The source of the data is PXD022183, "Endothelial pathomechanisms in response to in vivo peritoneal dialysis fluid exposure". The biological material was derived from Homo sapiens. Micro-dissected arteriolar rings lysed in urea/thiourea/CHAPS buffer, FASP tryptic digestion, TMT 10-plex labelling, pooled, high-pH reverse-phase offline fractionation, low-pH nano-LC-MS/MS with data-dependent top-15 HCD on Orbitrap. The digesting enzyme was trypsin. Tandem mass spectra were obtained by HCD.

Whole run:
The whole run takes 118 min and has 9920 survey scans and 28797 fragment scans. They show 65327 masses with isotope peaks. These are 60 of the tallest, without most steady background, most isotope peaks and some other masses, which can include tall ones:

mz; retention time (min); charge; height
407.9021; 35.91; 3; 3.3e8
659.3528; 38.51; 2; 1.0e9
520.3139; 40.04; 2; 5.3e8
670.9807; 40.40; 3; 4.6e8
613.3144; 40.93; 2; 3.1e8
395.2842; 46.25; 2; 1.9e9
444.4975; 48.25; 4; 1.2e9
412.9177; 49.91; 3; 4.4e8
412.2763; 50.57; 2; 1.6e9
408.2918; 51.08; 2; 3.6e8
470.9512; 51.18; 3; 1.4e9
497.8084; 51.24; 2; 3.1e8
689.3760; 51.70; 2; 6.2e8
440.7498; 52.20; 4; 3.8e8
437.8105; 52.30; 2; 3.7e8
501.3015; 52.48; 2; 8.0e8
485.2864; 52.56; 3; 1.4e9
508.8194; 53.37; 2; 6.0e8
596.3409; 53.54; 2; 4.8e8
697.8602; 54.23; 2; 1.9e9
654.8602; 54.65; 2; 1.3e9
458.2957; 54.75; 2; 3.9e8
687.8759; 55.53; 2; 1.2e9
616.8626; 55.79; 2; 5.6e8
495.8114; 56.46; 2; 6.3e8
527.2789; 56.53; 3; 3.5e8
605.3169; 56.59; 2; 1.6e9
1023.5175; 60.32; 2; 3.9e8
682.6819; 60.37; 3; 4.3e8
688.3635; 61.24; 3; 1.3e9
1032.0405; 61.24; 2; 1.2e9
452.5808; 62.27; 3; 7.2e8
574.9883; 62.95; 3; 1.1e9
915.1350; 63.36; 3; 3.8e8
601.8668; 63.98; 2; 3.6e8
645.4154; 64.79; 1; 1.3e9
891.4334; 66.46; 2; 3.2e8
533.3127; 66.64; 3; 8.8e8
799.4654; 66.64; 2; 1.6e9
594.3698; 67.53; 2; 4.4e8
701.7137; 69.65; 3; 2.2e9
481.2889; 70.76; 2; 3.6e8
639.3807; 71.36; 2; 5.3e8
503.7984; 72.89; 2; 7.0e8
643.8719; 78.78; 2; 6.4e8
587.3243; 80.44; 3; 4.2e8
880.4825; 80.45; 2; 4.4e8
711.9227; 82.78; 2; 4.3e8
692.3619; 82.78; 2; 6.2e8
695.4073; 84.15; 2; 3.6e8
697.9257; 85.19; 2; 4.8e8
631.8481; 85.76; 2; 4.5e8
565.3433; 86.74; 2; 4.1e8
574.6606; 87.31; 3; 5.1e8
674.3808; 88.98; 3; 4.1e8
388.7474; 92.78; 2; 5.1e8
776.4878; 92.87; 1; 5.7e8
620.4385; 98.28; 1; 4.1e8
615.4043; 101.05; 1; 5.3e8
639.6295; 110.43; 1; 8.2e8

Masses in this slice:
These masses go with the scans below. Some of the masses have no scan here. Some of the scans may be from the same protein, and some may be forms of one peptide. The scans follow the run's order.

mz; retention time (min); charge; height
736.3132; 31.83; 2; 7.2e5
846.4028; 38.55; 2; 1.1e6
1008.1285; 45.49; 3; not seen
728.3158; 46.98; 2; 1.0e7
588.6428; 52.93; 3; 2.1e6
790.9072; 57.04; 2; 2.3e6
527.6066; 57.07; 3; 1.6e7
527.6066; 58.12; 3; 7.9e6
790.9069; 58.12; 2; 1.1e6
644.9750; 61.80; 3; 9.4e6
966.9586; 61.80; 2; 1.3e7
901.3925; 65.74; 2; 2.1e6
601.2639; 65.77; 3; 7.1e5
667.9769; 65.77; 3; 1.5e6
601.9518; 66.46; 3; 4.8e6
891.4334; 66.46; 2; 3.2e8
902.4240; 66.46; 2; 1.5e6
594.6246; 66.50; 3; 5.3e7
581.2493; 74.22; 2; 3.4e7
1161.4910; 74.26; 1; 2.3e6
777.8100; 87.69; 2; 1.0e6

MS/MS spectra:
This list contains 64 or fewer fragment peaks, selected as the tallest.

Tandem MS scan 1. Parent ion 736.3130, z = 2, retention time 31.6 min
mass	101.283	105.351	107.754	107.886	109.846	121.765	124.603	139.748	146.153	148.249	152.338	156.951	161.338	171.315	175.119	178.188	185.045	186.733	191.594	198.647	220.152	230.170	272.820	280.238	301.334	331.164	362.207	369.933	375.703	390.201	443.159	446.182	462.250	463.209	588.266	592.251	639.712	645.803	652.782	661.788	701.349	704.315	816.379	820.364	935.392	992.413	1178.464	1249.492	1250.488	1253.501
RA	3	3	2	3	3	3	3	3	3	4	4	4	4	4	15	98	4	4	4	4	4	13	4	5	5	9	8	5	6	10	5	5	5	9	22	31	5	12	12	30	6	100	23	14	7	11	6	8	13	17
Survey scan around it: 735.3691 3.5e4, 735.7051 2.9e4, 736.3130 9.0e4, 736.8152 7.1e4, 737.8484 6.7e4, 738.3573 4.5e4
Ion assignments: 175.12 [y1] | 230.17 [whole tag] | 362.21 [a1] | 390.20 [b1] | 446.18 [y3-NH3] | 463.21 [y3] | 588.27 [b3-CH4SO] | 592.25 [y4] | 701.35 [b4-CH4SO] | 704.32 [prec-CH4SO^2] | 816.38 [b5-CH4SO] | 820.36 [y6] | 935.39 [y7]
Peptide: (+229.16)-C(+57.02)M(+15.99)DIDEC(+57.02)QR (0.99)

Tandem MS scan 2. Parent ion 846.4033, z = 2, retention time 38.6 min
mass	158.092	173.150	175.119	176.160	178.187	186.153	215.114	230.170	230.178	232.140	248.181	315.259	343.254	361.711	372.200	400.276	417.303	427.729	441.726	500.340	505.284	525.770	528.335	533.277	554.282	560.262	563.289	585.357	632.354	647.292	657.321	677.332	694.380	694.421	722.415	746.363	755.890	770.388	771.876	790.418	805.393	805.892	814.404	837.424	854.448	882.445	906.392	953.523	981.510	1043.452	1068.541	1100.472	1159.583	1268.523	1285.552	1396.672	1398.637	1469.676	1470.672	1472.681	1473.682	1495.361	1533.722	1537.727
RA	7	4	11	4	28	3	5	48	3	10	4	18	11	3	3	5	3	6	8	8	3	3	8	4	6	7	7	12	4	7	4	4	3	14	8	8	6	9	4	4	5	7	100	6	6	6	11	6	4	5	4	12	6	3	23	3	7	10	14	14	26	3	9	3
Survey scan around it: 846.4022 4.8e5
Ion assignments: 158.09 [y1-NH3] | 175.12 [y1] | 215.11 [y2-NH3] | 230.17 [whole tag] | 232.14 [y2] | 315.26 [a1] | 343.25 [b1] | 372.20 [y4-CH4SO] | 400.28 [b2] | 500.34 [a3] | 525.77 [b8-H2O^2] | 528.34 [b3] | 554.28 [b9-H2O^2] | 560.26 [y6-CH4SO] | 563.29 [b9^2] | 585.36 [b4] | 647.29 [y7-CH4SO] | 657.32 [b11^2] | 694.42 [a5] | 722.42 [b5] | 746.36 [y8-CH4SO] | 814.40 [prec-CH4SO^2] | 854.45 [a6] | 882.45 [b6] | 906.39 [y9-CH4SO] | 953.52 [a7] | 981.51 [b7] | 1043.45 [y10-CH4SO] | 1068.54 [b8] | 1100.47 [y11-CH4SO] | 1285.55 [y13-CH4SO] | 1396.67 [b12-CH4SO]
Peptide: (+229.16)-IGQGHC(+57.02)VSGMGM(+15.99)GR (0.60); alternatively (+229.16)-IGQGHC(+57.02)VSGM(+15.99)GMGR (0.40)

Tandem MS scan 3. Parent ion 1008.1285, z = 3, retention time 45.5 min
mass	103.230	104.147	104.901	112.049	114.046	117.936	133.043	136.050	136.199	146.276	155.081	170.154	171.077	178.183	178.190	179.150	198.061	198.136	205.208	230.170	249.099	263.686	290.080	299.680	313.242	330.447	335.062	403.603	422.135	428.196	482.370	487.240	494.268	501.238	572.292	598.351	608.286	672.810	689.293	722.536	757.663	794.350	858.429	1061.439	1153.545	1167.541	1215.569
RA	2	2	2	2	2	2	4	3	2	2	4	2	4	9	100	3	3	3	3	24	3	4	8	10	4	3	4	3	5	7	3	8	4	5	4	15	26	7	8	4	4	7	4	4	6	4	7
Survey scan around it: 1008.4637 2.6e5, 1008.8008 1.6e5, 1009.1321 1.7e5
Ion assignments: 133.04 [imm C(cam)] | 230.17 [whole tag] | 299.68 [b3^2] | 422.14 [y3] | 428.20 [int PGIC(+57.02)] | 501.24 [b7^2] | 598.35 [b3] | 608.29 [b9^2] | 672.81 [b10^2] | 689.29 [y6] | 794.35 [b12^2] | 1167.54 [b16^2] | 1215.57 [b9]
Peptide: (+229.16)-RPDGEGC(+57.02)VDENEC(+57.02)QTK(+229.16)PGIC(+57.02)EN (0.90)

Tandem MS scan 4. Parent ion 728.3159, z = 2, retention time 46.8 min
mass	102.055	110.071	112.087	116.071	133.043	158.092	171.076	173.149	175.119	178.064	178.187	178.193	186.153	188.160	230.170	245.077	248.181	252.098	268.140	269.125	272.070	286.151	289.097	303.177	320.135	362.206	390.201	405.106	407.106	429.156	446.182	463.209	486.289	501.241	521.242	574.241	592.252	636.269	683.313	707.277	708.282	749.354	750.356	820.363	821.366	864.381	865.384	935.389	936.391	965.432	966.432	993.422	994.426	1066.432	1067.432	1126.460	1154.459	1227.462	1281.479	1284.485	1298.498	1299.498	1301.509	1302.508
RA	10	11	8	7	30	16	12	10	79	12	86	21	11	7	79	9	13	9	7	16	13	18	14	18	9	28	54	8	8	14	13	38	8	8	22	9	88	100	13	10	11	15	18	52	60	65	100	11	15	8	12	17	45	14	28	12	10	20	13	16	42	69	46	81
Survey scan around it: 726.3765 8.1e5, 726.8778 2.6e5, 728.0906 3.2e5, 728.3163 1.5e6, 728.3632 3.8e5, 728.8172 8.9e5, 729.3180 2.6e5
Compared with scan 1, the neutral mass is about 15.99 Da lighter. Recurring here: scan 1's b1, y1, y3, y4, y6 and y7.
Ion assignments: 102.06 [imm E] | 112.09 [imm R-NH3] | 133.04 [imm C(cam)] | 158.09 [y1-NH3] | 175.12 [y1] | 230.17 [whole tag] | 286.15 [y2-NH3] | 303.18 [y2] | 362.21 [a1] | 390.20 [b1] | 405.11 [int DEC(+57.02)] | 446.18 [y3-NH3] | 463.21 [y3] | 521.24 [b2] | 574.24 [y4-H2O] | 592.25 [y4] | 636.27 [b3] | 707.28 [y5] | 749.35 [b4] | 820.36 [y6] | 864.38 [b5] | 935.39 [y7] | 965.43 [a6] | 993.42 [b6] | 1066.43 [y8]
Peptide: (+229.16)-C(+57.02)MDIDEC(+57.02)QR (0.99)

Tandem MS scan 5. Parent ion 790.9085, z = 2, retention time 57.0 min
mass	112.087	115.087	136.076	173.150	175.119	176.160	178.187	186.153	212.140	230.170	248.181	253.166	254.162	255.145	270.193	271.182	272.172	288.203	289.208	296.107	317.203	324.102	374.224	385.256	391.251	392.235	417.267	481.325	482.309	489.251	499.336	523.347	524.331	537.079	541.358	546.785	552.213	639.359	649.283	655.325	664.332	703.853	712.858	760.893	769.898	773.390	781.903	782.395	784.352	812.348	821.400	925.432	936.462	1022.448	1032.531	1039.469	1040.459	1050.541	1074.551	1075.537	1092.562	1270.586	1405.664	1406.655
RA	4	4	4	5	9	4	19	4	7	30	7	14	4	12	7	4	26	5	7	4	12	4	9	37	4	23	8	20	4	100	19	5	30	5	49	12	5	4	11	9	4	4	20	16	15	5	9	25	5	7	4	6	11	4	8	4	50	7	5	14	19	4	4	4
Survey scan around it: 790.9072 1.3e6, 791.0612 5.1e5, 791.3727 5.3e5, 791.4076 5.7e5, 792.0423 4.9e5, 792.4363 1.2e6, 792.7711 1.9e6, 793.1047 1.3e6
Ion assignments: 112.09 [imm R-NH3] | 136.08 [imm Y] | 175.12 [y1] | 230.17 [whole tag] | 254.16 [y2-H2O] | 255.15 [y2-NH3] | 270.19 [int IR] | 272.17 [y2] | 289.21 [a1] | 296.11 [int C(+57.02)Y-CO] | 317.20 [b1] | 324.10 [int C(+57.02)Y] | 374.22 [b2] | 489.25 [b3] | 523.35 [y4-H2O] | 524.33 [y4-NH3] | 541.36 [y4] | 546.79 [y8^2] | 552.21 [int N(+0.98)C(+57.02)YL] | 639.36 [y5-NH3] | 649.28 [b4] | 655.33 [b9^2] | 703.85 [b10^2] | 781.90 [prec-H2O^2] | 782.40 [prec-NH3^2] | 784.35 [a5] | 812.35 [b5] | 925.43 [b6] | 1022.45 [b7-H2O] | 1040.46 [b7] | 1074.55 [y8-H2O] | 1075.54 [y8-NH3] | 1092.56 [y8]
Peptide: (+229.16)-SGN(+0.98)C(+57.02)YLDIRPR (0.99)

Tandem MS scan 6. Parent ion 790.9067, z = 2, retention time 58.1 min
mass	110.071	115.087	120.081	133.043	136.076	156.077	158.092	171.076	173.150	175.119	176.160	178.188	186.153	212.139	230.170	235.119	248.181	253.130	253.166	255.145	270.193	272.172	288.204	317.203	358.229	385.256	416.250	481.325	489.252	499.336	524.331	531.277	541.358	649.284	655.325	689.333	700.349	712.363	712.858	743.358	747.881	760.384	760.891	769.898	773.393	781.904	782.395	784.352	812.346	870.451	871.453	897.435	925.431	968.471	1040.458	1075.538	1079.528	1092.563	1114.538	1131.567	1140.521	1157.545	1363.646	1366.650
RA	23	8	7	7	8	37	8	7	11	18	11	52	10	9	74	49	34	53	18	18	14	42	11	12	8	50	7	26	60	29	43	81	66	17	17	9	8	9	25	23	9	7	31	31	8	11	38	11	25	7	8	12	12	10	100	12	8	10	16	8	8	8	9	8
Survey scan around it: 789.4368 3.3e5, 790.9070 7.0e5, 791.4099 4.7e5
Same precursor as scan 5. The peaks in common include that scan's b5, b6, b7, b9^2, y1, y2, y4 and y8.
Ion assignments: 133.04 [imm C(cam)] | 136.08 [imm Y] | 158.09 [y1-NH3] | 175.12 [y1] | 230.17 [whole tag] | 255.15 [y2-NH3] | 272.17 [y2] | 317.20 [b1] | 489.25 [b3] | 524.33 [y4-NH3] | 541.36 [y4] | 649.28 [b4] | 655.33 [b9^2] | 781.90 [prec-H2O^2] | 782.40 [prec-NH3^2] | 784.35 [a5] | 812.35 [b5] | 897.44 [a6] | 925.43 [b6] | 1040.46 [b7] | 1075.54 [y8-NH3] | 1092.56 [y8]
Peptide: (+229.16)-SGN(+0.98)C(+57.02)YLDIRPR (0.98)

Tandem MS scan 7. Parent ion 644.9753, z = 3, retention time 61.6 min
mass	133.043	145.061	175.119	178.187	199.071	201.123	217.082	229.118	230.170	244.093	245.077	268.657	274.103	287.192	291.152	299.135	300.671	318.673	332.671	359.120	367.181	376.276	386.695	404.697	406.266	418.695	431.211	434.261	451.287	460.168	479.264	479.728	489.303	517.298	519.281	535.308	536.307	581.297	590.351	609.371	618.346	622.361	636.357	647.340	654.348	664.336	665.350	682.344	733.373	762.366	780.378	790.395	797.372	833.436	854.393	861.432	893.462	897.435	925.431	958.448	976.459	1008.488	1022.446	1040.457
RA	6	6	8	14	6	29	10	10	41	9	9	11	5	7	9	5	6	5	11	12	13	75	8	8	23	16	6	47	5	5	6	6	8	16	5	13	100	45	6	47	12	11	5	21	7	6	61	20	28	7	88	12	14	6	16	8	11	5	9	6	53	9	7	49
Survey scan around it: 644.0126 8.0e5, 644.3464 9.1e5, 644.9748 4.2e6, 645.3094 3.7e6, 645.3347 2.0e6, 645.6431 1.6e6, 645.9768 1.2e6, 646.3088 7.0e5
Ion assignments: 133.04 [imm C(cam)] | 199.07 [int TN(+0.98)-H2O] | 201.12 [int DI-CO] | 217.08 [int TN(+0.98)] | 229.12 [int DI] | 230.17 [whole tag] | 244.09 [int N(+0.98)GA] | 245.08 [int DE] | 268.66 [y2^2] | 274.10 [int TN(+0.98)G] | 287.19 [b1] | 359.12 [int N(+0.98)GAD] | 376.28 [y1] | 406.27 [a2] | 434.26 [b2] | 517.30 [b3-CH4SO] | 519.28 [y2-NH3] | 536.31 [y2] | 581.30 [b3] | 618.35 [b4-CH4SO] | 647.34 [y3-H2O] | 654.35 [a4] | 664.34 [b4-H2O] | 665.35 [y3] | 682.34 [b4] | 733.37 [b5-CH4SO] | 762.37 [y4-H2O] | 780.38 [y4] | 790.40 [b6-CH4SO] | 797.37 [b5] | 854.39 [b6] | 861.43 [b7-CH4SO] | 893.46 [y5] | 897.44 [a7] | 925.43 [b7] | 976.46 [b8-CH4SO] | 1008.49 [y6] | 1022.45 [b8-H2O] | 1040.46 [b8]
Peptide: (+229.16)-GFM(+15.99)TN(+0.98)GADIDEC(+57.02)K(+229.16) (0.99)

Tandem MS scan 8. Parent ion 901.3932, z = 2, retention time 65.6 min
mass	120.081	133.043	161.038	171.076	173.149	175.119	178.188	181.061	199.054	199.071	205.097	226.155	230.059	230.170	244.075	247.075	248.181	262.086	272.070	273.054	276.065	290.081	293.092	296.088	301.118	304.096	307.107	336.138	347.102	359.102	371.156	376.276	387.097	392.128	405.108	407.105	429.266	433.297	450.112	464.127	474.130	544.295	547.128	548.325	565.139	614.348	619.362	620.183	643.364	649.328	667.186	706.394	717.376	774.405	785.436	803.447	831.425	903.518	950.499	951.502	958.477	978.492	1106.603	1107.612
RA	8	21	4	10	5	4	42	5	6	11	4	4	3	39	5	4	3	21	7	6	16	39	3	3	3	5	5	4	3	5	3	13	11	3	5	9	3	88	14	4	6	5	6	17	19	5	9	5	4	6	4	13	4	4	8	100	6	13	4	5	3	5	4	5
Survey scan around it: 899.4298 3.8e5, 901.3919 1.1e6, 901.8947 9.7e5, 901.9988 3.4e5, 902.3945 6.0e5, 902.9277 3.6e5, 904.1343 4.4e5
Ion assignments: 120.08 [imm F] | 133.04 [a1] | 205.10 [int GF] | 230.17 [whole tag] | 247.08 [int DM] | 262.09 [a2] | 272.07 [b2-H2O] | 276.07 [int C(+57.02)D] | 290.08 [b2] | 304.10 [int DMG] | 336.14 [int MGF] | 371.16 [int PSAD] | 376.28 [y1] | 387.10 [int EC(+57.02)D-H2O] | 405.11 [int EC(+57.02)D] | 407.11 [int C(+57.02)DM] | 433.30 [y2] | 450.11 [b3] | 464.13 [int C(+57.02)DMG] | 547.13 [b4-H2O] | 548.33 [y3] | 565.14 [b4] | 619.36 [y4] | 706.39 [y5] | 785.44 [y6-H2O] | 803.45 [y6] | 1106.60 [y9] | 1107.61 [y9 iso1]
Peptide: C(+57.02)EC(+57.02)DMGFVPSADGK(+229.16) (0.99)

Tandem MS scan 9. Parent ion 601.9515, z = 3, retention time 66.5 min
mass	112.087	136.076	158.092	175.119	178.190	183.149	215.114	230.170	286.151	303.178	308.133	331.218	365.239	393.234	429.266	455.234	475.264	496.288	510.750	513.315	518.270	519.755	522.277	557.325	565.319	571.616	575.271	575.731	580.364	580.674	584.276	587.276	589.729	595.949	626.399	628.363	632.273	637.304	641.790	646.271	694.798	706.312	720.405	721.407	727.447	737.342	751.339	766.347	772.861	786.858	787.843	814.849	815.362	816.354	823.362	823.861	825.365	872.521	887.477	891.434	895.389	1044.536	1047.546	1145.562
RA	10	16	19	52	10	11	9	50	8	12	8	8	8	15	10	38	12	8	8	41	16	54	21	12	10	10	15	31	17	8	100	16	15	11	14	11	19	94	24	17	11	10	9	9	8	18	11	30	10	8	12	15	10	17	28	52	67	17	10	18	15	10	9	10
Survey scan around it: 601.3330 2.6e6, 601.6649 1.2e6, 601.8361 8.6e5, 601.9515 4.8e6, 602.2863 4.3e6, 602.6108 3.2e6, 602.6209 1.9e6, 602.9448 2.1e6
Ion assignments: 112.09 [imm R-NH3] | 136.08 [imm Y] | 158.09 [y1-NH3] | 175.12 [y1] | 215.11 [y2-NH3] | 230.17 [whole tag] | 286.15 [y3-NH3] | 303.18 [y3] | 365.24 [a1] | 393.23 [b1] | 496.29 [y5-NH3] | 510.75 [y9-H2O^2] | 513.32 [y5] | 519.76 [y9^2] | 522.28 [b2] | 575.27 [y10-H2O^2] | 584.28 [y10^2] | 595.95 [prec-H2O^3] | 626.40 [y6] | 637.30 [b3] | 641.79 [y11^2] | 706.31 [y12^2] | 727.45 [y7] | 766.35 [b4] | 887.48 [y8]
Peptide: (+229.16)-YEDEEC(+57.02)TLPIAGR with a sodium ion in place of a proton (+21.982 Da) (unlocalised) (0.90)

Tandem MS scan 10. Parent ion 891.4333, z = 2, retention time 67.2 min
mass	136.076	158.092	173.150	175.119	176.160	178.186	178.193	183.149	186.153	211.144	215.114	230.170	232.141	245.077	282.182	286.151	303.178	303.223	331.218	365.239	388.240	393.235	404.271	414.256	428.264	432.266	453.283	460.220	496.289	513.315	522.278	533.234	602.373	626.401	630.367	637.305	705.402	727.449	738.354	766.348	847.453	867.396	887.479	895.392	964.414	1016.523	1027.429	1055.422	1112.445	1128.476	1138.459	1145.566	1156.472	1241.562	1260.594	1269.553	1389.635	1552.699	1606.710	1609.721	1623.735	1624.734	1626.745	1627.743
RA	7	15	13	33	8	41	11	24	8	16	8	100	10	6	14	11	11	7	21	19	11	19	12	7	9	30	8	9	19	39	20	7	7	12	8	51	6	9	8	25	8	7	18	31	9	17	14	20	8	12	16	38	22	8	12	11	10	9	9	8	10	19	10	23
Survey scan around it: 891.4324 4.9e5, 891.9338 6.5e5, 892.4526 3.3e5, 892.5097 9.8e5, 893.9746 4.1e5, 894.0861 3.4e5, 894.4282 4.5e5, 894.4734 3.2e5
Relative to scan 9, this peptide measures about 21.98 Da lighter. The peaks in common include scan 9's b3, b4, y1, y3, y5, y6, y7 and y8.
Ion assignments: 136.08 [imm Y] | 158.09 [y1-NH3] | 175.12 [y1] | 183.15 [int LP-CO] | 211.14 [int LP] | 215.11 [y2-NH3] | 230.17 [whole tag] | 232.14 [y2] | 245.08 [int ED] | 282.18 [int PIA] | 286.15 [y3-NH3] | 303.18 [y3] | 365.24 [a1] | 393.24 [b1] | 496.29 [y5-NH3] | 513.32 [y5] | 522.28 [b2] | 626.40 [y6] | 637.31 [b3] | 727.45 [y7] | 738.35 [a4] | 766.35 [b4] | 867.40 [a5] | 887.48 [y8] | 895.39 [b5] | 1016.52 [y9] | 1027.43 [a6] | 1055.42 [b6] | 1128.48 [a7] | 1138.46 [b7-H2O] | 1145.57 [y10] | 1156.47 [b7] | 1241.56 [a8] | 1260.59 [y11] | 1269.55 [b8] | 1389.64 [y12]
Peptide: (+229.16)-YEDEEC(+57.02)TLPIAGR (0.99)

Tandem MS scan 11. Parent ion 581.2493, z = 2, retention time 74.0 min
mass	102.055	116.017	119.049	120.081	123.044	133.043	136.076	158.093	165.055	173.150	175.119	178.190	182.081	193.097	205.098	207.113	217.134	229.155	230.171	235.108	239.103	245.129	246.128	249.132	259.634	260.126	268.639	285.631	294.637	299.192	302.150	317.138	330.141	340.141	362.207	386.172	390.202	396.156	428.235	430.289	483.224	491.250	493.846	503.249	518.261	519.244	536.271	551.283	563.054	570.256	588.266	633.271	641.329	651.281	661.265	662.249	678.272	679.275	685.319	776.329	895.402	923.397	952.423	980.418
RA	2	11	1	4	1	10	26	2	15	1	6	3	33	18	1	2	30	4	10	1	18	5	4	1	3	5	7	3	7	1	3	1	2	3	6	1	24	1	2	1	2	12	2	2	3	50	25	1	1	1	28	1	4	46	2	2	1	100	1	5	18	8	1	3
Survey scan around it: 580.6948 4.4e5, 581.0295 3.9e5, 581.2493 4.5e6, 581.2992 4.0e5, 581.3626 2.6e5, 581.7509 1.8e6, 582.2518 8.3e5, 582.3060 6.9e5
Ion assignments: 102.06 [imm E] | 120.08 [imm F] | 133.04 [imm C(cam)] | 136.08 [imm Y] | 182.08 [y1] | 205.10 [int FG] | 217.13 [int PF-CO] | 230.17 [whole tag] | 239.10 [y2] | 245.13 [int PF] | 302.15 [int PFG] | 362.21 [a1] | 386.17 [y3] | 390.20 [b1] | 483.22 [y4] | 491.25 [a2] | 519.24 [b2] | 651.28 [a3] | 661.27 [b3-H2O] | 679.28 [b3] | 776.33 [b4] | 895.40 [a5] | 923.40 [b5] | 952.42 [a6] | 980.42 [b6]
Peptide: (+229.16)-C(+57.02)EC(+57.02)PFGY (0.99)

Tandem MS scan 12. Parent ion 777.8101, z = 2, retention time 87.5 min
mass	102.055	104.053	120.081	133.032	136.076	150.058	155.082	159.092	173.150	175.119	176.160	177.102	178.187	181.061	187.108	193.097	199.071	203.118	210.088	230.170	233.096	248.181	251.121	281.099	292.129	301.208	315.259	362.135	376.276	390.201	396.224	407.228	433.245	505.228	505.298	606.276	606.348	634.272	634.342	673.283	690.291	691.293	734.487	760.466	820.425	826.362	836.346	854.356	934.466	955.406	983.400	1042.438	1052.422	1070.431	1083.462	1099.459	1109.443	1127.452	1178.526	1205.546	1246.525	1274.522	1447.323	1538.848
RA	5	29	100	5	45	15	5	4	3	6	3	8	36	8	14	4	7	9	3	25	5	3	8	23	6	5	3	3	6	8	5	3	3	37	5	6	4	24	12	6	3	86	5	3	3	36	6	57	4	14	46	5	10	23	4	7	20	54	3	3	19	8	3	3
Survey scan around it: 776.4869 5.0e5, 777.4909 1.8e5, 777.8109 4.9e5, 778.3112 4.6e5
Ion assignments: 102.06 [imm E] | 104.05 [imm M] | 120.08 [imm F] | 136.08 [imm Y] | 150.06 [y1] | 230.17 [whole tag] | 281.10 [y2] | 292.13 [int SGF] | 390.20 [b1] | 505.23 [b2] | 606.28 [a3] | 634.27 [b3] | 673.28 [b4-H2O] | 691.29 [b4] | 826.36 [a5] | 836.35 [b5-H2O] | 854.36 [b5] | 955.41 [a6] | 983.40 [b6] | 1042.44 [a7] | 1052.42 [b7-H2O] | 1070.43 [b7] | 1099.46 [a8] | 1109.44 [b8-H2O] | 1127.45 [b8] | 1246.53 [a9] | 1274.52 [b9]
Peptide: (+229.16)-C(+57.02)DEGYESGFMM (0.99)

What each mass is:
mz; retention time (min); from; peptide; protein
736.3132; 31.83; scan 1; (+229.16)-C(+57.02)M(+15.99)DIDEC(+57.02)QR; FBN1
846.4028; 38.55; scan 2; (+229.16)-IGQGHC(+57.02)VSGMGM(+15.99)GR (site uncertain); FBN1
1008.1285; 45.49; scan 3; (+229.16)-RPDGEGC(+57.02)VDENEC(+57.02)QTK(+229.16)PGIC(+57.02)EN; FBN1
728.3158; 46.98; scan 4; (+229.16)-C(+57.02)MDIDEC(+57.02)QR; FBN1
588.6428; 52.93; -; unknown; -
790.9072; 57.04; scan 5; (+229.16)-SGN(+0.98)C(+57.02)YLDIRPR; FBN1
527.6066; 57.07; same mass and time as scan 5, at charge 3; (+229.16)-SGN(+0.98)C(+57.02)YLDIRPR; FBN1
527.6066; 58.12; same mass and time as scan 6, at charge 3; (+229.16)-SGN(+0.98)C(+57.02)YLDIRPR; FBN1
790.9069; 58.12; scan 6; (+229.16)-SGN(+0.98)C(+57.02)YLDIRPR; FBN1
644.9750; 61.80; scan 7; (+229.16)-GFM(+15.99)TN(+0.98)GADIDEC(+57.02)K(+229.16); FBN1
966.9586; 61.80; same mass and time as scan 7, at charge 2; (+229.16)-GFM(+15.99)TN(+0.98)GADIDEC(+57.02)K(+229.16); FBN1
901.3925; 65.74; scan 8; C(+57.02)EC(+57.02)DMGFVPSADGK(+229.16); FBN1
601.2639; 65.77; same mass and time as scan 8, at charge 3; C(+57.02)EC(+57.02)DMGFVPSADGK(+229.16); FBN1
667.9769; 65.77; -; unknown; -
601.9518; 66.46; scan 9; (+229.16)-YEDEEC(+57.02)TLPIAGR and a sodium ion in place of a proton (+21.982 Da), position not fixed by the fragments; FBN1
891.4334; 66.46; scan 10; (+229.16)-YEDEEC(+57.02)TLPIAGR; FBN1
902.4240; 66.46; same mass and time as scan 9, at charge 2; (+229.16)-YEDEEC(+57.02)TLPIAGR plus a sodium ion in place of a proton (+21.982 Da), site not determined; FBN1
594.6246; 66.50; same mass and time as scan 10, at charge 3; (+229.16)-YEDEEC(+57.02)TLPIAGR; FBN1
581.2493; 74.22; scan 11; (+229.16)-C(+57.02)EC(+57.02)PFGY; FBN1 (or a close relative)
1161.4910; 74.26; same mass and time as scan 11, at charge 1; (+229.16)-C(+57.02)EC(+57.02)PFGY; FBN1 (or a close relative)
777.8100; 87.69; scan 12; (+229.16)-C(+57.02)DEGYESGFMM; FBN1

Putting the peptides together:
- Scans 1, 2, 3, 4, 5, 6, 7, 8, 9, 10, 11 and 12: 9 peptides of Fibrillin-1 (FBN1, P35555). These scans cover residues 962-974, 1097-1107, 1111-1119, 1429-1442, 1531-1541, 2151-2157, 2283-2304, 2395-2407 and 2681-2694 of its 2871 residues. 1 of the peptides could also come from a close relative.